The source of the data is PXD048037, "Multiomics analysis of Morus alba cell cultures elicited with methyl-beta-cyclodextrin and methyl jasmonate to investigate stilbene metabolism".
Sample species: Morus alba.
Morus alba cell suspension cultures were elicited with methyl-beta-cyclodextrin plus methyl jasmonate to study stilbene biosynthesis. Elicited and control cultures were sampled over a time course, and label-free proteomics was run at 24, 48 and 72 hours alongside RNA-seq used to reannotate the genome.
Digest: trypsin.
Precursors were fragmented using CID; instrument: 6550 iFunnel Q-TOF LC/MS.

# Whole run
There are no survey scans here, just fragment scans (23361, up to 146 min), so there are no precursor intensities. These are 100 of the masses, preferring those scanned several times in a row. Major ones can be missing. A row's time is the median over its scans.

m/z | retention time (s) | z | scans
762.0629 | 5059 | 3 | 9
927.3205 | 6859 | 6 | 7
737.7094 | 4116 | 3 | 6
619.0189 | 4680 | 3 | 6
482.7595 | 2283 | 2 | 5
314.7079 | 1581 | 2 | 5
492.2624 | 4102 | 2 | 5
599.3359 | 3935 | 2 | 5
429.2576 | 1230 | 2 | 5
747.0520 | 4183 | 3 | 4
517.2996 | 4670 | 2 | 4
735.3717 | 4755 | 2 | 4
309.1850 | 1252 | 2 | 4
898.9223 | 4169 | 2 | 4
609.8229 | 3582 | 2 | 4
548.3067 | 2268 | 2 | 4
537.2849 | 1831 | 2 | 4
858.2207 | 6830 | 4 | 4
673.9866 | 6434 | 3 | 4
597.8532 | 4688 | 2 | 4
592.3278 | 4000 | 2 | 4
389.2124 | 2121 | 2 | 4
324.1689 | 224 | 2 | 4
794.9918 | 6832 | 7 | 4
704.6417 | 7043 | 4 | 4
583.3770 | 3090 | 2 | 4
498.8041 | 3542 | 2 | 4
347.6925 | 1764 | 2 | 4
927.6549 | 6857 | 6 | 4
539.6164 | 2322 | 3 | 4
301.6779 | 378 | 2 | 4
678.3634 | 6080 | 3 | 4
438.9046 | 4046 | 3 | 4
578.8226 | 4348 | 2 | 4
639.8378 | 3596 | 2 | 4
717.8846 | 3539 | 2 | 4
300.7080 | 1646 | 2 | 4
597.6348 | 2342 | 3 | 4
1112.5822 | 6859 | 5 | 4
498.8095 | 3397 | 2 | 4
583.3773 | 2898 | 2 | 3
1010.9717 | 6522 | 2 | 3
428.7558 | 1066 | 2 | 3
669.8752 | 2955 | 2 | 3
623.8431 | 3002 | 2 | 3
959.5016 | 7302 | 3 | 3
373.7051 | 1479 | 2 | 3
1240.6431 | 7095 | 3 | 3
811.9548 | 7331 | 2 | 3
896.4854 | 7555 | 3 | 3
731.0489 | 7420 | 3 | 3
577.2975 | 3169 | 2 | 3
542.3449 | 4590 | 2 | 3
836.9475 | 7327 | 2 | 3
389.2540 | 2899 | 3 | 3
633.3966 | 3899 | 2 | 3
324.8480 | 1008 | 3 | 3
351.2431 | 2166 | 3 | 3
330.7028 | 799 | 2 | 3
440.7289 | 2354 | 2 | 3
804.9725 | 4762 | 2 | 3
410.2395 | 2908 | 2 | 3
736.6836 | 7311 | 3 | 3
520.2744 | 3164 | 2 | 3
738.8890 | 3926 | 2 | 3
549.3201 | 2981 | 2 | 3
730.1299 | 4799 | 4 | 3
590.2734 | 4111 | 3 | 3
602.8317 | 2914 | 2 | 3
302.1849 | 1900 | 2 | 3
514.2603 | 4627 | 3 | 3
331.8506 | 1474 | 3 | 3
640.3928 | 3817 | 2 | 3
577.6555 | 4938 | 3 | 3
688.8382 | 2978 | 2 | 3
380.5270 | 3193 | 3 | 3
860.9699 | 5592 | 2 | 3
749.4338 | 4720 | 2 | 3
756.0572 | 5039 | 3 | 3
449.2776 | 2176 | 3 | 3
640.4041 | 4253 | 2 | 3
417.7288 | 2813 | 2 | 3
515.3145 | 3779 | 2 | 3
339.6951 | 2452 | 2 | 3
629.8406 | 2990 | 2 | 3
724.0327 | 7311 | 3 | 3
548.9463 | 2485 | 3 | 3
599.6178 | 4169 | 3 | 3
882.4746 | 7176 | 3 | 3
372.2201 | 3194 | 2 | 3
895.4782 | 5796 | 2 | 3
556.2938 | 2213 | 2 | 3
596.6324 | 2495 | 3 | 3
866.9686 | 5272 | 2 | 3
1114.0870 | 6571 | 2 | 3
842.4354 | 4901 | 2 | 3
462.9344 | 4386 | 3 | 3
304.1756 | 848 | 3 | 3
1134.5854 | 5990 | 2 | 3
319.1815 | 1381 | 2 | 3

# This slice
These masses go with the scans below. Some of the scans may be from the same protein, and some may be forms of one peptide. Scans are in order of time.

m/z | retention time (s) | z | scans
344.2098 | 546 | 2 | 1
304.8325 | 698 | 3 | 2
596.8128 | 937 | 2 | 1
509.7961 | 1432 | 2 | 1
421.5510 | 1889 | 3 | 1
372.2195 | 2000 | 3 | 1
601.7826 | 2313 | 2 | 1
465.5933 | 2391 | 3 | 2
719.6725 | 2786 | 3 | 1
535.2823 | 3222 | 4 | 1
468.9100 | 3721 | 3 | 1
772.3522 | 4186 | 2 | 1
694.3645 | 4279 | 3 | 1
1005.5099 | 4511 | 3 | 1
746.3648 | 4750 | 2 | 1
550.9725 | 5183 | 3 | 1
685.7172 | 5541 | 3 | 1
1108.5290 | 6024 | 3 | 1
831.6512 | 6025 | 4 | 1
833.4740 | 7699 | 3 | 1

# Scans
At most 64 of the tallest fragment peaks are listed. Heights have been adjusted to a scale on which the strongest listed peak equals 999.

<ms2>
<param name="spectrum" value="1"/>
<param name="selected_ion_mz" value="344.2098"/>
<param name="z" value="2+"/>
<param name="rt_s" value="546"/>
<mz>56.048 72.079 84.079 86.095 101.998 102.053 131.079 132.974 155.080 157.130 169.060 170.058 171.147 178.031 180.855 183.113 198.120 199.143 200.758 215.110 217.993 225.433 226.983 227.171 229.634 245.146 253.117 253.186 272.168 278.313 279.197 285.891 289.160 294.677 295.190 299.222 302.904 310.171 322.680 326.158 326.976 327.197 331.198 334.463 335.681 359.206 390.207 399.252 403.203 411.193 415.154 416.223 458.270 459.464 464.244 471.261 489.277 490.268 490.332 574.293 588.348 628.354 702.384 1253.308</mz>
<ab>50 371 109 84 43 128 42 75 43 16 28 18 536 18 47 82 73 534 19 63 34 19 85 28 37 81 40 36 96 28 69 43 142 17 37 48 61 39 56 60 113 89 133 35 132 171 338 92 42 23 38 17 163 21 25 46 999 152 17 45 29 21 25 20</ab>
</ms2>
Proposed peptide: VVVTGGR
Reliability: good, 85%
Other contenders: something unlisted (speculative, 15%)
Annotated peaks:
72.08	imm. V
171.15	a2
199.14	b2
215.11	y2-NH3
245.15	y5(2+)
289.16	y3
294.68	y6(2+)
390.21	y4
399.25	b4
471.26	y5-H2O
489.28	y5
588.35	y6

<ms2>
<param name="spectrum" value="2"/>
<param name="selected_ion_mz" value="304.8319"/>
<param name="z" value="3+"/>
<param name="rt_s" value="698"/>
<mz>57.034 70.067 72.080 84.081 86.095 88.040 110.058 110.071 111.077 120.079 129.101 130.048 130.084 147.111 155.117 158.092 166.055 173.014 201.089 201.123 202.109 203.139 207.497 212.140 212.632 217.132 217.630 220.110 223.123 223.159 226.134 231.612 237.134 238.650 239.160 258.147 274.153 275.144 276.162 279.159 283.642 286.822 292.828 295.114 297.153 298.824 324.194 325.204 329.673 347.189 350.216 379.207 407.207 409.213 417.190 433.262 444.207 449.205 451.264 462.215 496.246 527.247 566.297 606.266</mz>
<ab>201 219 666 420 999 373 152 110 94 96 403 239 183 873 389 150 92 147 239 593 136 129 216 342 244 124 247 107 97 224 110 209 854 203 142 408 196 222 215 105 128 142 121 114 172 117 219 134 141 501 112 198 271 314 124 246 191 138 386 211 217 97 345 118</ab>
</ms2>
Proposed peptide: VHITDAEK
Reliability: firm, 99%
Annotated peaks:
72.08	imm. V
84.08	imm. K-NH3
86.10	imm. L/I
110.07	imm. H
129.10	y1-H2O
130.08	y1-NH3
147.11	y1
217.13	b4-H2O(2+)
226.13	b4(2+)
231.61	y4(2+)
237.13	b2
258.15	y2-H2O
298.82	precursor-H2O(3+)
329.67	y6-H2O(2+)
347.19	y3
350.22	b3
407.21	y7(2+)
433.26	b4-H2O
444.21	y4-H2O
451.26	b4
462.22	y4
566.30	b5

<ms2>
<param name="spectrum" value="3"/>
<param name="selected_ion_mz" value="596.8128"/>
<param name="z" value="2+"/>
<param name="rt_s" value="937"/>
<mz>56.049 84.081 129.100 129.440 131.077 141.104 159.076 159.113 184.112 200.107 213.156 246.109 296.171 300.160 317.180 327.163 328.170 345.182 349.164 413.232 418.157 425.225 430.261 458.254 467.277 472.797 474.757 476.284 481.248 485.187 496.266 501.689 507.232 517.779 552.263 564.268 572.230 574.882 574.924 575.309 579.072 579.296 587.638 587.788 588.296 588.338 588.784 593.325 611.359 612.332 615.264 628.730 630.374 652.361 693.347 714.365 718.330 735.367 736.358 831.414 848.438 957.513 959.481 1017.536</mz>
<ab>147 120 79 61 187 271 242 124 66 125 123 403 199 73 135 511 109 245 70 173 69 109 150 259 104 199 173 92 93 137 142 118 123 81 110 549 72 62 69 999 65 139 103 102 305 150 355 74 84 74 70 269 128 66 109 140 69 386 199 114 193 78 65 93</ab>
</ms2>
Proposed peptide: TGSVIK(carb)GGTDSK
Reliability: good, 90%
Annotated peaks:
84.08	imm. K-NH3
159.08	b2
246.11	b3
317.18	a4
327.16	b4-H2O
345.18	b4
458.25	b5
507.23	y5
517.78	y10(2+)
564.27	y6
588.30	precursor-NH3(2+)
611.36	b6-H2O
612.33	b6-NH3
718.33	y7-NH3
735.37	y7
831.41	y8-NH3
848.44	y8
959.48	b10
1017.54	y10-NH3

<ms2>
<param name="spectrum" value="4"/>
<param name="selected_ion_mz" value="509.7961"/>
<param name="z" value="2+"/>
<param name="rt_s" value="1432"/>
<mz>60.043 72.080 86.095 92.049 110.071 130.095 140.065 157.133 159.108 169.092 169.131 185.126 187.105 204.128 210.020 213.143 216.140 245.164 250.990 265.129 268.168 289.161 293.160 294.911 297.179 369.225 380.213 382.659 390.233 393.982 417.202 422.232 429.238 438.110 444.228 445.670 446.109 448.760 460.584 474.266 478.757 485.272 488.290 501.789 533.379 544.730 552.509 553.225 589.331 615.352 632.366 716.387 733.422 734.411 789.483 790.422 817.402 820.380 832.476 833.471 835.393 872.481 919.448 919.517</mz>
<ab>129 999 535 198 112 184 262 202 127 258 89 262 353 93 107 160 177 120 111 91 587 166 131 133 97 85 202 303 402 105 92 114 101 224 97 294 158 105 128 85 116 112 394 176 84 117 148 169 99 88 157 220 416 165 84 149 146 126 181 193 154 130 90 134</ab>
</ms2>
Proposed peptide: VSVTAK(carb)SGVK
Reliability: fair, 80%
Other contenders: VSVTAKSGVK(carb) (speculative, 10%)
Annotated peaks (first sequence):
60.04	imm. S
72.08	imm. V
187.11	b2
268.17	b3-H2O
390.23	y4
615.35	y6-NH3
632.37	y6
716.39	b7
733.42	y7
832.48	y8
872.48	b9
919.52	y9

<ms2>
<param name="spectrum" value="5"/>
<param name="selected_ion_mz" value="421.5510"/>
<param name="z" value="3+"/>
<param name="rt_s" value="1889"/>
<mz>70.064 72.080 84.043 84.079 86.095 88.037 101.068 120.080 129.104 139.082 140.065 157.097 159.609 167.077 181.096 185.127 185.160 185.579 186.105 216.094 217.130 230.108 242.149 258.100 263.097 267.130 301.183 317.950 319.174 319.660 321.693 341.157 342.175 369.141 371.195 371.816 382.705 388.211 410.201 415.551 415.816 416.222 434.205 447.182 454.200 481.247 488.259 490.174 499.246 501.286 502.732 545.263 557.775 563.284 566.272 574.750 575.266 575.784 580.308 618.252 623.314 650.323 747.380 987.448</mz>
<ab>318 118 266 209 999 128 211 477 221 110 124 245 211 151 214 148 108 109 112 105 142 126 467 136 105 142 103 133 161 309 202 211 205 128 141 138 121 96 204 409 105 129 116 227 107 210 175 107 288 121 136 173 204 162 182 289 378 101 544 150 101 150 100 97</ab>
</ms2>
Proposed peptide: LQEQPSFDKK(carb)
Reliability: fair, 75%
Other contenders: LQEQPSFDK(carb)K (speculative, 15%); something unlisted (speculative, 10%)
Annotated peaks (first sequence):
70.06	imm. P
86.10	imm. L/I
120.08	imm. F
159.61	y2(2+)
242.15	b2
301.18	y2-NH3
371.20	b3
382.71	y6(2+)
415.55	precursor-H2O(3+)
416.22	y3-NH3
481.25	b4-H2O
499.25	b4
502.73	y8-NH3(2+)
563.28	y4-NH3
566.27	y9-H2O(2+)
580.31	y4
650.32	y5-NH3
747.38	y6-NH3

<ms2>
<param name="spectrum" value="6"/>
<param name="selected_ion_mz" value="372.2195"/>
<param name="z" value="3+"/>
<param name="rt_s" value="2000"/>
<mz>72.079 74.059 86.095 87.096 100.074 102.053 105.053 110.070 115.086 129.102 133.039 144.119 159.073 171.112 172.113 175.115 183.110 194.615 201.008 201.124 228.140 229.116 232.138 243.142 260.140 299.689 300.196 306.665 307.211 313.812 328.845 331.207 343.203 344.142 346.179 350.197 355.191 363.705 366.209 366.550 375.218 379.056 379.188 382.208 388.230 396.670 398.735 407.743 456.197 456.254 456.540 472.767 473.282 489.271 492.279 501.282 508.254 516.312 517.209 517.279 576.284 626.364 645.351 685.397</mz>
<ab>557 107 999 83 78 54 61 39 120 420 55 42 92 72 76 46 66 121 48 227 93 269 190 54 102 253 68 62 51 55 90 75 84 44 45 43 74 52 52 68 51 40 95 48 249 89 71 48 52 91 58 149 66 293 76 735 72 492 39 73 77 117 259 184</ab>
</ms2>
Proposed peptide: LGMKPVTGVGR
Reliability: firm, 99%
Annotated peaks:
72.08	imm. V
74.06	imm. T
86.10	imm. L/I
171.11	b2
175.12	y1
183.11	internal VT-H2O
194.62	y4(2+)
201.12	internal VT
232.14	y2
260.14	internal MK
331.21	y3
343.20	y7(2+)
366.21	precursor-H2O(3+)
388.23	y4
398.74	y8-NH3(2+)
472.77	y9(2+)
489.27	y5
492.28	y10-H2O(2+)
501.28	y10(2+)
626.36	b6
685.40	y7

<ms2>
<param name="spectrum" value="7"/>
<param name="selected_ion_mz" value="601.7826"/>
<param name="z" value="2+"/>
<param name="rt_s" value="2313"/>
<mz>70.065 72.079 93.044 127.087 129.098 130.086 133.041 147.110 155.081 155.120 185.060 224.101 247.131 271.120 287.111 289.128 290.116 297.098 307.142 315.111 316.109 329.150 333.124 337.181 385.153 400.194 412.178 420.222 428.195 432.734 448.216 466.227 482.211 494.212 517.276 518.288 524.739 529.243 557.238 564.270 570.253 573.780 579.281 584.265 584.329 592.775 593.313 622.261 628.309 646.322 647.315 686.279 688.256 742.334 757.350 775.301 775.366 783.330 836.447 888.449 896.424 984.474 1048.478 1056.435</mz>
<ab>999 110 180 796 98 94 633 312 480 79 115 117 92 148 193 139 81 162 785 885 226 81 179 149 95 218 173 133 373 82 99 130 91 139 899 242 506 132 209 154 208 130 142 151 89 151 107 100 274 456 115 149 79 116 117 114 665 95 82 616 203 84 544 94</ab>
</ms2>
Proposed peptide: GPC(cam)LEEPIC(cam)K
Reliability: firm, 99%
Annotated peaks:
70.07	imm. P
127.09	a2
130.09	y1-NH3
133.04	imm. C(cam)
155.08	b2
290.12	y2-NH3
297.10	b3-H2O
307.14	y2
315.11	b3
420.22	y3
428.20	b4
517.28	y4
524.74	y8(2+)
529.24	a5
557.24	b5
564.27	y9-H2O(2+)
592.78	precursor-H2O(2+)
628.31	y5-H2O
646.32	y5
686.28	b6
757.35	y6-H2O
775.37	y6
783.33	b7
888.45	y7
896.42	b8
1048.48	y8
1056.44	b9

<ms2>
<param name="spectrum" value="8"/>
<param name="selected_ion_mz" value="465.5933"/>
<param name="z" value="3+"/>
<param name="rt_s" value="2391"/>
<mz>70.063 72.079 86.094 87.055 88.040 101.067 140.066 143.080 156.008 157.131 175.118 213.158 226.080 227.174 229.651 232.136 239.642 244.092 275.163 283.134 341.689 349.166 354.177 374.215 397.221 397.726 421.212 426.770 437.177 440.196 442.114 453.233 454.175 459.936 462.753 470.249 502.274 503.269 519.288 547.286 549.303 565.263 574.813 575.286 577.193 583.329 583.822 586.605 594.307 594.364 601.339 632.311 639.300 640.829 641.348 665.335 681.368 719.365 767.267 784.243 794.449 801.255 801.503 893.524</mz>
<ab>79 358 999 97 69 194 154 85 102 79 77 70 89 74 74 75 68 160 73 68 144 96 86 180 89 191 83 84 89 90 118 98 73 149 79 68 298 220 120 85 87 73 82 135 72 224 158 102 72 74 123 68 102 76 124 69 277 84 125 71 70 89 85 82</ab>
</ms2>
Proposed peptide: INENIQVLHSAR via the M+1 peak
Reliability: fair, 70%
Other contenders: something unlisted (speculative, 30%)
Annotated peaks:
72.08	imm. V
86.09	imm. L/I
87.06	imm. N
175.12	y1
397.22	y7-NH3(2+)
397.73	y7-NH3(2+) iso1
470.25	y4
519.29	y9(2+)
574.81	b10(2+)
583.33	y5
583.82	y10(2+)
640.83	y11(2+)

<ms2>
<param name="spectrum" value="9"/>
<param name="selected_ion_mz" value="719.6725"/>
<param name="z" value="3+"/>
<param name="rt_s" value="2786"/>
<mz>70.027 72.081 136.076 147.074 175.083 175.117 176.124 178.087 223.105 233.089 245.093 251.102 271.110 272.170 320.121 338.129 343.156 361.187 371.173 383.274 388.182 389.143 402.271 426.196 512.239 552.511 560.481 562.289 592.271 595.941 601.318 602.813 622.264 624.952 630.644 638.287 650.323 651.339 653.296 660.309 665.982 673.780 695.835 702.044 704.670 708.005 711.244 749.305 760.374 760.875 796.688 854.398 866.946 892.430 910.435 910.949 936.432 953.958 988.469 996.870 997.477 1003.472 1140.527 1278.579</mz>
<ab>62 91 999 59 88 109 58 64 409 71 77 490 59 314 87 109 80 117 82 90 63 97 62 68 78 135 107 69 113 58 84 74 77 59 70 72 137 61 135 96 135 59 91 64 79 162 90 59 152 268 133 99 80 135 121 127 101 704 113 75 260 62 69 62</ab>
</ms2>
Proposed peptide: YSSSNVEIHTFNQSQYPR
Reliability: firm, 99%
Annotated peaks:
72.08	imm. V
136.08	imm. Y
175.12	y1
223.11	a2
233.09	b2-H2O
251.10	b2
272.17	y2
320.12	b3-H2O
338.13	b3
388.18	internal SSNV
638.29	b6
650.32	y5
695.84	y11(2+)
749.31	b7-H2O
760.37	y12(2+)
760.88	y12(2+) iso1
892.43	y7
910.44	y15(2+)
953.96	y16(2+)
988.47	y17-H2O(2+)
997.48	y17(2+)
1140.53	y9

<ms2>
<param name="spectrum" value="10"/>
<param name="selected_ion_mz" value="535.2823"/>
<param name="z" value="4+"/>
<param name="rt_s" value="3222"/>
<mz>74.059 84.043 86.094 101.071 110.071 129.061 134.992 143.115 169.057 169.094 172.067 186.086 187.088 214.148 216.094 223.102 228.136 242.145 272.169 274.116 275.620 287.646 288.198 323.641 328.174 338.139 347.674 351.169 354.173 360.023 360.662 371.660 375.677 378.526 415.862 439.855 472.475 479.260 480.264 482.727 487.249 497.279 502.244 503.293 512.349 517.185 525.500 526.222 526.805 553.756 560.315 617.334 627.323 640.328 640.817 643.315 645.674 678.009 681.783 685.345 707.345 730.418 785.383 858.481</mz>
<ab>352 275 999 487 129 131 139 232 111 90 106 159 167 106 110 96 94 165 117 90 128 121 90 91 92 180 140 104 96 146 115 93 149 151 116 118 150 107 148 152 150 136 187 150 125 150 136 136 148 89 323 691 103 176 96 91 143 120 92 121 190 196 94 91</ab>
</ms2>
Proposed peptide: ANAEHALSTLNGTQLGGQSIR
Reliability: good, 90%
Annotated peaks:
74.06	imm. T
84.04	imm. E-H2O
86.09	imm. L/I
101.07	imm. Q
110.07	imm. H
169.06	b2-NH3
186.09	b2
288.20	y2
354.17	b7(2+)
480.26	y9(2+)
503.29	y4
560.32	y5
617.33	y6
640.82	b13(2+)
707.35	b7
730.42	y7
858.48	y8

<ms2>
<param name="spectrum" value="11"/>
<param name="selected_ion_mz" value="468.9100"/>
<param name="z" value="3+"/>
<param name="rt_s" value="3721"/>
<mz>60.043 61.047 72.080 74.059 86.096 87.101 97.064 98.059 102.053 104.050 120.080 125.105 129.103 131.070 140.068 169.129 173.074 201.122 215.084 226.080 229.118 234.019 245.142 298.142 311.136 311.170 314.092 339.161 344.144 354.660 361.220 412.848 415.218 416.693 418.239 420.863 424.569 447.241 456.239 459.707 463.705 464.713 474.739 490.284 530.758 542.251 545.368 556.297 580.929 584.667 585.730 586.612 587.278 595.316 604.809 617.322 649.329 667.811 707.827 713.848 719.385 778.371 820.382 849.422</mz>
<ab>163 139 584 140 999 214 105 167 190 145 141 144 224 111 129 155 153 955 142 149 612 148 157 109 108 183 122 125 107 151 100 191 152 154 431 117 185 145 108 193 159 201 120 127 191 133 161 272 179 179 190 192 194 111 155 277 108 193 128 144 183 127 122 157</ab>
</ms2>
Proposed peptide: DIDLVMTQAGVSR
Reliability: firm, 99%
Annotated peaks:
72.08	imm. V
74.06	imm. T
86.10	imm. L/I
201.12	a2
229.12	b2
245.14	y5(2+)
344.14	b3
361.22	y3
418.24	y4
556.30	b5
849.42	y8

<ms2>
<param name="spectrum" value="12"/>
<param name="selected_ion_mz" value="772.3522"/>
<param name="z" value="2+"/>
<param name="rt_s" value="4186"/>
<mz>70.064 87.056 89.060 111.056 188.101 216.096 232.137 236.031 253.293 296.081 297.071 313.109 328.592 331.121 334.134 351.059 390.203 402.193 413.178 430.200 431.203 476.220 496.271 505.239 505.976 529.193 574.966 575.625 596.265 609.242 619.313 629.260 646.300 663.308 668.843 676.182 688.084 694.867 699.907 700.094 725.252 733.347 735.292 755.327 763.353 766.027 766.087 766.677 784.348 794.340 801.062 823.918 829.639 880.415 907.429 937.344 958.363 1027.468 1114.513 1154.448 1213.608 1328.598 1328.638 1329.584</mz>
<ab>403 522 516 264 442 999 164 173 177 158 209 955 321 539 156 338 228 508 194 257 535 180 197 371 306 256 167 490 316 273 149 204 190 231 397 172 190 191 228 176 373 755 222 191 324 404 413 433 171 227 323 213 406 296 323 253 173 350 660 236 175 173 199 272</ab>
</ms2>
Proposed peptide: NTDVSFFLDDGTGR
Reliability: firm, 99%
Annotated peaks:
87.06	a1
188.10	a2
216.10	b2
232.14	y2
313.11	b3-H2O
331.12	b3
390.20	y4
402.19	a4
430.20	b4
505.24	y5
733.35	y7
763.35	precursor-H2O(2+)
794.34	b7-NH3
880.42	y8
907.43	b8-NH3
1027.47	y9
1114.51	y10
1213.61	y11
1328.60	y12

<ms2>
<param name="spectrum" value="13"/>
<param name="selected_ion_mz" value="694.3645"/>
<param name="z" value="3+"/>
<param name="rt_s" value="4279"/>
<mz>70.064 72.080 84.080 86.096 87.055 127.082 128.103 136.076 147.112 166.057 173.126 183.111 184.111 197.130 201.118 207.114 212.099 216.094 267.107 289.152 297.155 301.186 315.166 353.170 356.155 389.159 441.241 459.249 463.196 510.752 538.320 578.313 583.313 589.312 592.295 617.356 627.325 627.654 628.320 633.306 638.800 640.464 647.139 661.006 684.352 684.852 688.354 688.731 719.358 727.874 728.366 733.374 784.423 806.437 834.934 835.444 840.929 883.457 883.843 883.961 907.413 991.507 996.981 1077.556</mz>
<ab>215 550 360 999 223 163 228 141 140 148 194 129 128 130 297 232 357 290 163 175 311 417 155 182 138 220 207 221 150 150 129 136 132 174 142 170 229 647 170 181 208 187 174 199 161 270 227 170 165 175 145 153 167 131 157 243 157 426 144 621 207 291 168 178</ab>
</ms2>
Proposed peptide: VTNPTLSPSHLQDLPGFTR via the M+1 peak
Reliability: tentative, 40%
Other contenders: something unlisted (tentative, 60%)
Annotated peaks:
70.06	imm. P
72.08	imm. V
86.10	imm. L/I
87.06	imm. N
173.13	a2
183.11	b2-H2O
297.16	b3-H2O
315.17	b3
583.31	y10-H2O(2+)
589.31	y16(3+)
627.33	y11-NH3(2+)
661.01	y18(3+)
684.35	y12(2+)
684.85	y12(2+) iso1
688.35	precursor-NH3(3+)
719.36	y13-NH3(2+)
727.87	y13(2+)
784.42	y14(2+)
834.93	y15(2+)
883.46	y16(2+)
883.96	y16(2+) iso1

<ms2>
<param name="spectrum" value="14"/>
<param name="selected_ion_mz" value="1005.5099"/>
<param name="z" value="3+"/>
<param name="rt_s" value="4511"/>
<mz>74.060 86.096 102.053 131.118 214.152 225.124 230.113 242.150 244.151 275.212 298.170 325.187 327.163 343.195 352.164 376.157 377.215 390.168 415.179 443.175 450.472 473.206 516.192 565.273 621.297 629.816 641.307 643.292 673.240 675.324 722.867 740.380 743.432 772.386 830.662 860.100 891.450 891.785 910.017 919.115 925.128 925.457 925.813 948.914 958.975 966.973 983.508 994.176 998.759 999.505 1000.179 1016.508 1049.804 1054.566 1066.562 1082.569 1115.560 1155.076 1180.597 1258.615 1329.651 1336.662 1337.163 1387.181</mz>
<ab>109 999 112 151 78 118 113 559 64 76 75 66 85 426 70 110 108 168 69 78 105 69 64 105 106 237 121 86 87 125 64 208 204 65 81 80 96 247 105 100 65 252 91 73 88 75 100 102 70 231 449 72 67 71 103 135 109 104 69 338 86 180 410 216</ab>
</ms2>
Proposed peptide: IQTPTDEVVVPYETLAPTSDDPEEIKK
Reliability: good, 90%
Annotated peaks:
74.06	y1(2+)
86.10	imm. L/I
102.05	imm. E
214.15	a2
225.12	b2-NH3
230.11	internal QT
242.15	b2
275.21	y2
325.19	b3-H2O
327.16	internal QTP
343.20	b3
390.17	internal PYE
415.18	internal TPTD
443.18	internal PTDE
516.19	internal PTSDD
621.30	y11-NH3(2+)
629.82	y11(2+)
743.43	y6
772.39	y14(2+)
891.45	y24(3+)
891.79	y24(3+) iso1
925.13	y25(3+)
966.97	y17(2+)
983.51	b9
999.51	precursor-H2O(3+)
1016.51	y18(2+)
1082.57	b10
1258.62	y11
1329.65	y12
1336.66	y24(2+)
1337.16	y24(2+) iso1
1387.18	y25(2+)

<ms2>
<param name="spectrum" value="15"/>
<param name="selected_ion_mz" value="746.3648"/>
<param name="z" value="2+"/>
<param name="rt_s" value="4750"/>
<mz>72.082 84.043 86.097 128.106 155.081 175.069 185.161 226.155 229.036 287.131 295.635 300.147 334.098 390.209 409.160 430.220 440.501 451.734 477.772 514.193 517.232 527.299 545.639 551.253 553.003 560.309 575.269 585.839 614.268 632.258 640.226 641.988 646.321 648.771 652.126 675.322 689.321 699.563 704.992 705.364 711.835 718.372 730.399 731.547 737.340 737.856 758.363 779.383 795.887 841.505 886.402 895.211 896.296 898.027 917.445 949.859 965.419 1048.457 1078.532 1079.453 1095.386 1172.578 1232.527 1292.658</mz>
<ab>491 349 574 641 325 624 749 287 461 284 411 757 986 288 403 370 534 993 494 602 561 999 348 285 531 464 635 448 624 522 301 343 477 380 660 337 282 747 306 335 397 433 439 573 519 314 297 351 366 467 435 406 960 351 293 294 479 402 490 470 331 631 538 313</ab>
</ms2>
Proposed peptide: no confident match

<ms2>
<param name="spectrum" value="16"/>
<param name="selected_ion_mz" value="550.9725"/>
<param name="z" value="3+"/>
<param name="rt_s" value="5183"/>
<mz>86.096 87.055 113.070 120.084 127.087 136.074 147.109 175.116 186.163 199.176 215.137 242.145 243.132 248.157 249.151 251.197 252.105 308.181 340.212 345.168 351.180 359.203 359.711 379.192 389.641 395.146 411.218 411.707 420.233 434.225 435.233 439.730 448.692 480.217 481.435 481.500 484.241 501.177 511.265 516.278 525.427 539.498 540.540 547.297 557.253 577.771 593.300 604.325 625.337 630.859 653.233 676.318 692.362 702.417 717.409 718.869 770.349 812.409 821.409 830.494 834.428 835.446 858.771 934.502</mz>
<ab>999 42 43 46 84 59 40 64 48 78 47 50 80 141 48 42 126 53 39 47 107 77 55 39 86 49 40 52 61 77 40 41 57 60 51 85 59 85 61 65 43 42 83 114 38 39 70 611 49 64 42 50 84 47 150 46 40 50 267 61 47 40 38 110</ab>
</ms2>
Proposed peptide: NHVELVELLGIADTK
Reliability: firm, 99%
Annotated peaks:
86.10	imm. L/I
87.06	a1
215.14	internal EL-CO
243.13	internal EL
248.16	y2
252.11	b2
345.17	y3-H2O
351.18	b3
359.20	y7(2+)
411.22	b7(2+)
434.23	y4
480.22	b4
547.30	y5
593.30	b5
604.33	y6
692.36	b6
717.41	y7
821.41	b7
830.49	y8
934.50	b8

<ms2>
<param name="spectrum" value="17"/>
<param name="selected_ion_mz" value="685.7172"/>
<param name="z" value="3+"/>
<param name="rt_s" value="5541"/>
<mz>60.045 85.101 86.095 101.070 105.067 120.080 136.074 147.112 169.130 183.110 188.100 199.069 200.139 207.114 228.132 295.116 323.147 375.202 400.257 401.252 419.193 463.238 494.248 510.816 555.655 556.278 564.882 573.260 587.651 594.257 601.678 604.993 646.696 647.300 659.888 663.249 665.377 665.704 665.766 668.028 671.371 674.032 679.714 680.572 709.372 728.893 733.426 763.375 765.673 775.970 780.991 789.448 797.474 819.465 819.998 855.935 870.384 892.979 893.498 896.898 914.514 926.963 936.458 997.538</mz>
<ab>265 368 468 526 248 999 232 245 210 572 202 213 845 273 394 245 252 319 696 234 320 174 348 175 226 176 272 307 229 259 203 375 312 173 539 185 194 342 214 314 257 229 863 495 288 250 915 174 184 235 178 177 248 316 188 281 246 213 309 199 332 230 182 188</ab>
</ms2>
Proposed peptide: QVFSQFGELVHVK(carb)IPVGK
Reliability: speculative, 20%
Other contenders: QVFSQFGELVHVKIPVGK(carb) (speculative, 5%); something unlisted (fair, 75%)
Annotated peaks (first sequence):
60.05	imm. S
86.10	imm. L/I
101.07	a1
120.08	imm. F
147.11	y1
200.14	a2
228.13	b2
375.20	b3
400.26	y4
573.26	b5-NH3
659.89	y12(2+)
679.71	precursor-H2O(3+)
733.43	y13(2+)
797.47	y14(2+)
914.51	y16(2+)

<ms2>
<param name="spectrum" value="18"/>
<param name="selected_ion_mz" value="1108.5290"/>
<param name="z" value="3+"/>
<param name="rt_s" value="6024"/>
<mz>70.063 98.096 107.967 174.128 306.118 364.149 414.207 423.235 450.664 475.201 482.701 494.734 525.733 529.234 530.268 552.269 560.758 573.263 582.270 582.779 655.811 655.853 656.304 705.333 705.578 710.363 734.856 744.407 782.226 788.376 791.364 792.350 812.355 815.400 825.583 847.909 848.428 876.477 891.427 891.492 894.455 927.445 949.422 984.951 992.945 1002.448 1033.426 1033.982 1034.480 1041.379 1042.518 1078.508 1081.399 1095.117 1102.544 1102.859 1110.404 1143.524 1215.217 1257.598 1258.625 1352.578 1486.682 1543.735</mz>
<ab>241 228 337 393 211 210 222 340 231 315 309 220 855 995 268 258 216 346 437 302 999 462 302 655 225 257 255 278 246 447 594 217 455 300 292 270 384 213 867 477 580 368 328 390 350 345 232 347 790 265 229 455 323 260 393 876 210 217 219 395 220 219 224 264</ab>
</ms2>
Proposed peptide: RQEDGPEHTIFVGDLSADVTDFTLQETFR
Reliability: firm, 99%
Annotated peaks:
70.06	imm. P
364.15	internal TDF
414.21	b3
423.24	y3
475.20	b8(2+)
525.73	b9(2+)
529.23	b4
552.27	y4
573.26	b10-H2O(2+)
582.27	b10(2+)
655.81	b11(2+)
705.33	b12(2+)
791.36	b14(2+)
812.36	b7
815.40	y14(2+)
847.91	b15(2+)
891.43	b16(2+)
894.46	y7
949.42	b8
1033.43	b9-NH3
1033.98	b19(2+)
1034.48	b19(2+) iso1
1102.54	precursor-H2O(3+)
1102.86	precursor-NH3(3+)
1257.60	y10

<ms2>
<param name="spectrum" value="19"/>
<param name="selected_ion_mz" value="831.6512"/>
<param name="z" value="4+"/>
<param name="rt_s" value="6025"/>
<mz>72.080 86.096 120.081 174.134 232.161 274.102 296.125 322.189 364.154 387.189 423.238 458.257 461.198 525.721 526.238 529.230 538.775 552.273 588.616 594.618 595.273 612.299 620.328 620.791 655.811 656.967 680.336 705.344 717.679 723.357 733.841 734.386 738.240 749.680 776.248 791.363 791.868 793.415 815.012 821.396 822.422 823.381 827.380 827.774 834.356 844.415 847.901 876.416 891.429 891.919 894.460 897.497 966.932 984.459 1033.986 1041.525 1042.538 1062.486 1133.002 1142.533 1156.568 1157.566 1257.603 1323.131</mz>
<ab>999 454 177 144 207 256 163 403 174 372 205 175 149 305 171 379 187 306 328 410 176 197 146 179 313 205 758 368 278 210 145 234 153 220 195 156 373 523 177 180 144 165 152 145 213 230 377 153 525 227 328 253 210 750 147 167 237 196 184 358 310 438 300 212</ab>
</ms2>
The same neutral mass as scan 18, in a different charge state and at about the same time. Recurring here: that scan's b14(2+), b15(2+), b16(2+), b19(2+), y3, y4, y7 and y10.
Proposed peptide: RQEDGPEHTIFVGDLSADVTDFTLQETFR
Reliability: firm, 99%
Annotated peaks:
72.08	imm. V
86.10	imm. L/I
120.08	imm. F
274.10	internal SAD
322.19	y2
423.24	y3
529.23	b4
552.27	y4
594.62	b16(3+)
620.79	y10-NH3(2+)
655.81	b11(2+)
680.34	y5
705.34	b12(2+)
723.36	b20(3+)
733.84	b13(2+)
791.36	b14(2+)
793.42	y6
827.38	precursor-NH3(4+)
847.90	b15(2+)
891.43	b16(2+)
894.46	y7
984.46	b18(2+)
1033.99	b19(2+)
1041.53	y8
1133.00	b21-H2O(2+)
1156.57	y9
1157.57	y9 iso1
1257.60	y10

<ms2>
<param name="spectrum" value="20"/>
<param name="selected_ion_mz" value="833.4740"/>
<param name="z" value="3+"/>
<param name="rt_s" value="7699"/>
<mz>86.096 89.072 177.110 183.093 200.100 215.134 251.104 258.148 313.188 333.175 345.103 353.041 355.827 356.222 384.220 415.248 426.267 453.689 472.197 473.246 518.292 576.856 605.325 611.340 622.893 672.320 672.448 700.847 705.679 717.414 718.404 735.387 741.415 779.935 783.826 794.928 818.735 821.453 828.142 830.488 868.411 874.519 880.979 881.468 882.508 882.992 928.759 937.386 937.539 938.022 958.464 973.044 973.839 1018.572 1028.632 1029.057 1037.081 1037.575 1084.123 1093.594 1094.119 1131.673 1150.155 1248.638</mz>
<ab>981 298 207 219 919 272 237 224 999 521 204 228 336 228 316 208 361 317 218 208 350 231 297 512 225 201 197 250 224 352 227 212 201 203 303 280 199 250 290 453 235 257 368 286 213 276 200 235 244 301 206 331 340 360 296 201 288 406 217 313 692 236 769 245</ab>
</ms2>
Proposed peptide: AQLLQALSDGKLELSTLLSALGEK
Reliability: good, 90%
Annotated peaks:
86.10	imm. L/I
200.10	b2
258.15	y2-H2O
313.19	b3
333.18	y3
426.27	b4
611.34	b12-NH3(2+)
717.41	y7
830.49	y8
880.98	y17(2+)
882.51	b17-H2O(2+)
882.99	b17-NH3(2+)
937.54	y18(2+)
973.04	y19(2+)
1018.57	y10
1037.08	y20(2+)
1037.58	y20(2+) iso1
1131.67	y11
1150.16	y22(2+)

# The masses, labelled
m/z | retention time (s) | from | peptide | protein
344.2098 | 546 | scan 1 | VVVTGGR | Electron transfer flavoprotein alpha subunit C-terminal domain-containing protein (W9SFV2)
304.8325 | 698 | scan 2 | VHITDAEK | alpha-D-xyloside xylohydrolase (W9SB70)
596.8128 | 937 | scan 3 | TGSVIK(carb)GGTDSK | PLAT domain-containing protein (W9RJ27)
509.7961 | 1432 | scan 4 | VSVTAK(carb)SGVK (site uncertain) | UTP--glucose-1-phosphate uridylyltransferase (W9S3E1)
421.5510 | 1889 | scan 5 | LQEQPSFDKK(carb) (site uncertain) | Translationally-controlled tumor protein homolog (W9RVE9)
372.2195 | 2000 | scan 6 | LGMKPVTGVGR | Nascent polypeptide-associated complex subunit alpha-like protein 2 (W9RT39)
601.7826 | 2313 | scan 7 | GPC(cam)LEEPIC(cam)K | PLAT domain-containing protein (W9RJ27)
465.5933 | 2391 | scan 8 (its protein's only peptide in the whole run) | INENIQVLHSAR via the M+1 peak (uncertain) | Nas2 N-terminal domain-containing protein (W9RLF8), if the peptide is right (rests on one peptide)
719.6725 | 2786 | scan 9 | YSSSNVEIHTFNQSQYPR | UTP--glucose-1-phosphate uridylyltransferase (W9S3E1)
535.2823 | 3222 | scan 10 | ANAEHALSTLNGTQLGGQSIR | Polyadenylate-binding protein RBP45 (W9QQ20)
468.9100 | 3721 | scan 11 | DIDLVMTQAGVSR | Nascent polypeptide-associated complex subunit alpha-like protein 2 (W9RT39)
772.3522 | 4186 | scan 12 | NTDVSFFLDDGTGR | Replication factor A protein 2 (W9RJ75)
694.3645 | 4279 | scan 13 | VTNPTLSPSHLQDLPGFTR via the M+1 peak (only a guess) | Cupin type-2 domain-containing protein (W9SG45), if the peptide is right
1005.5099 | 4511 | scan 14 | IQTPTDEVVVPYETLAPTSDDPEEIKK | UTP--glucose-1-phosphate uridylyltransferase (W9S3E1)
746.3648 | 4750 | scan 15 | unknown | -
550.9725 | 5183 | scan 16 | NHVELVELLGIADTK | serine--tRNA ligase (W9RWJ2)
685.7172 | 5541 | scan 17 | QVFSQFGELVHVK(carb)IPVGK (only a guess) | Polyadenylate-binding protein RBP45 (W9QQ20), if the peptide is right
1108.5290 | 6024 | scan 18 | RQEDGPEHTIFVGDLSADVTDFTLQETFR | Polyadenylate-binding protein RBP45 (W9QQ20)
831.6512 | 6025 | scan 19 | RQEDGPEHTIFVGDLSADVTDFTLQETFR | Polyadenylate-binding protein RBP45 (W9QQ20)
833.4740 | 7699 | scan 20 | AQLLQALSDGKLELSTLLSALGEK | 65-kDa microtubule-associated protein 1 (W9R8X5)

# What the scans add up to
- Scans 3 and 7: 2 peptides of PLAT domain-containing protein (L484_003952, W9RJ27, Morus notabilis). These scans cover residues 36-47 and 91-100 of its 190 residues.
- Scans 4, 9 and 14: 3 peptides of UTP--glucose-1-phosphate uridylyltransferase (L484_007784, W9S3E1, Morus notabilis). These scans cover residues 57-83, 158-175 and 448-457 of its 688 residues.
- Scans 6 and 11: 2 peptides of Nascent polypeptide-associated complex subunit alpha-like protein 2 (L484_002597, W9RT39, Morus notabilis). These scans cover residues 93-103 and 192-204 of its 227 residues.
- Scans 10, 18 and 19: 2 peptides of Polyadenylate-binding protein RBP45 (L484_017833, W9QQ20, Morus notabilis). These scans cover residues 159-187 and 320-340 of its 543 residues. Scan 17 may belong here too.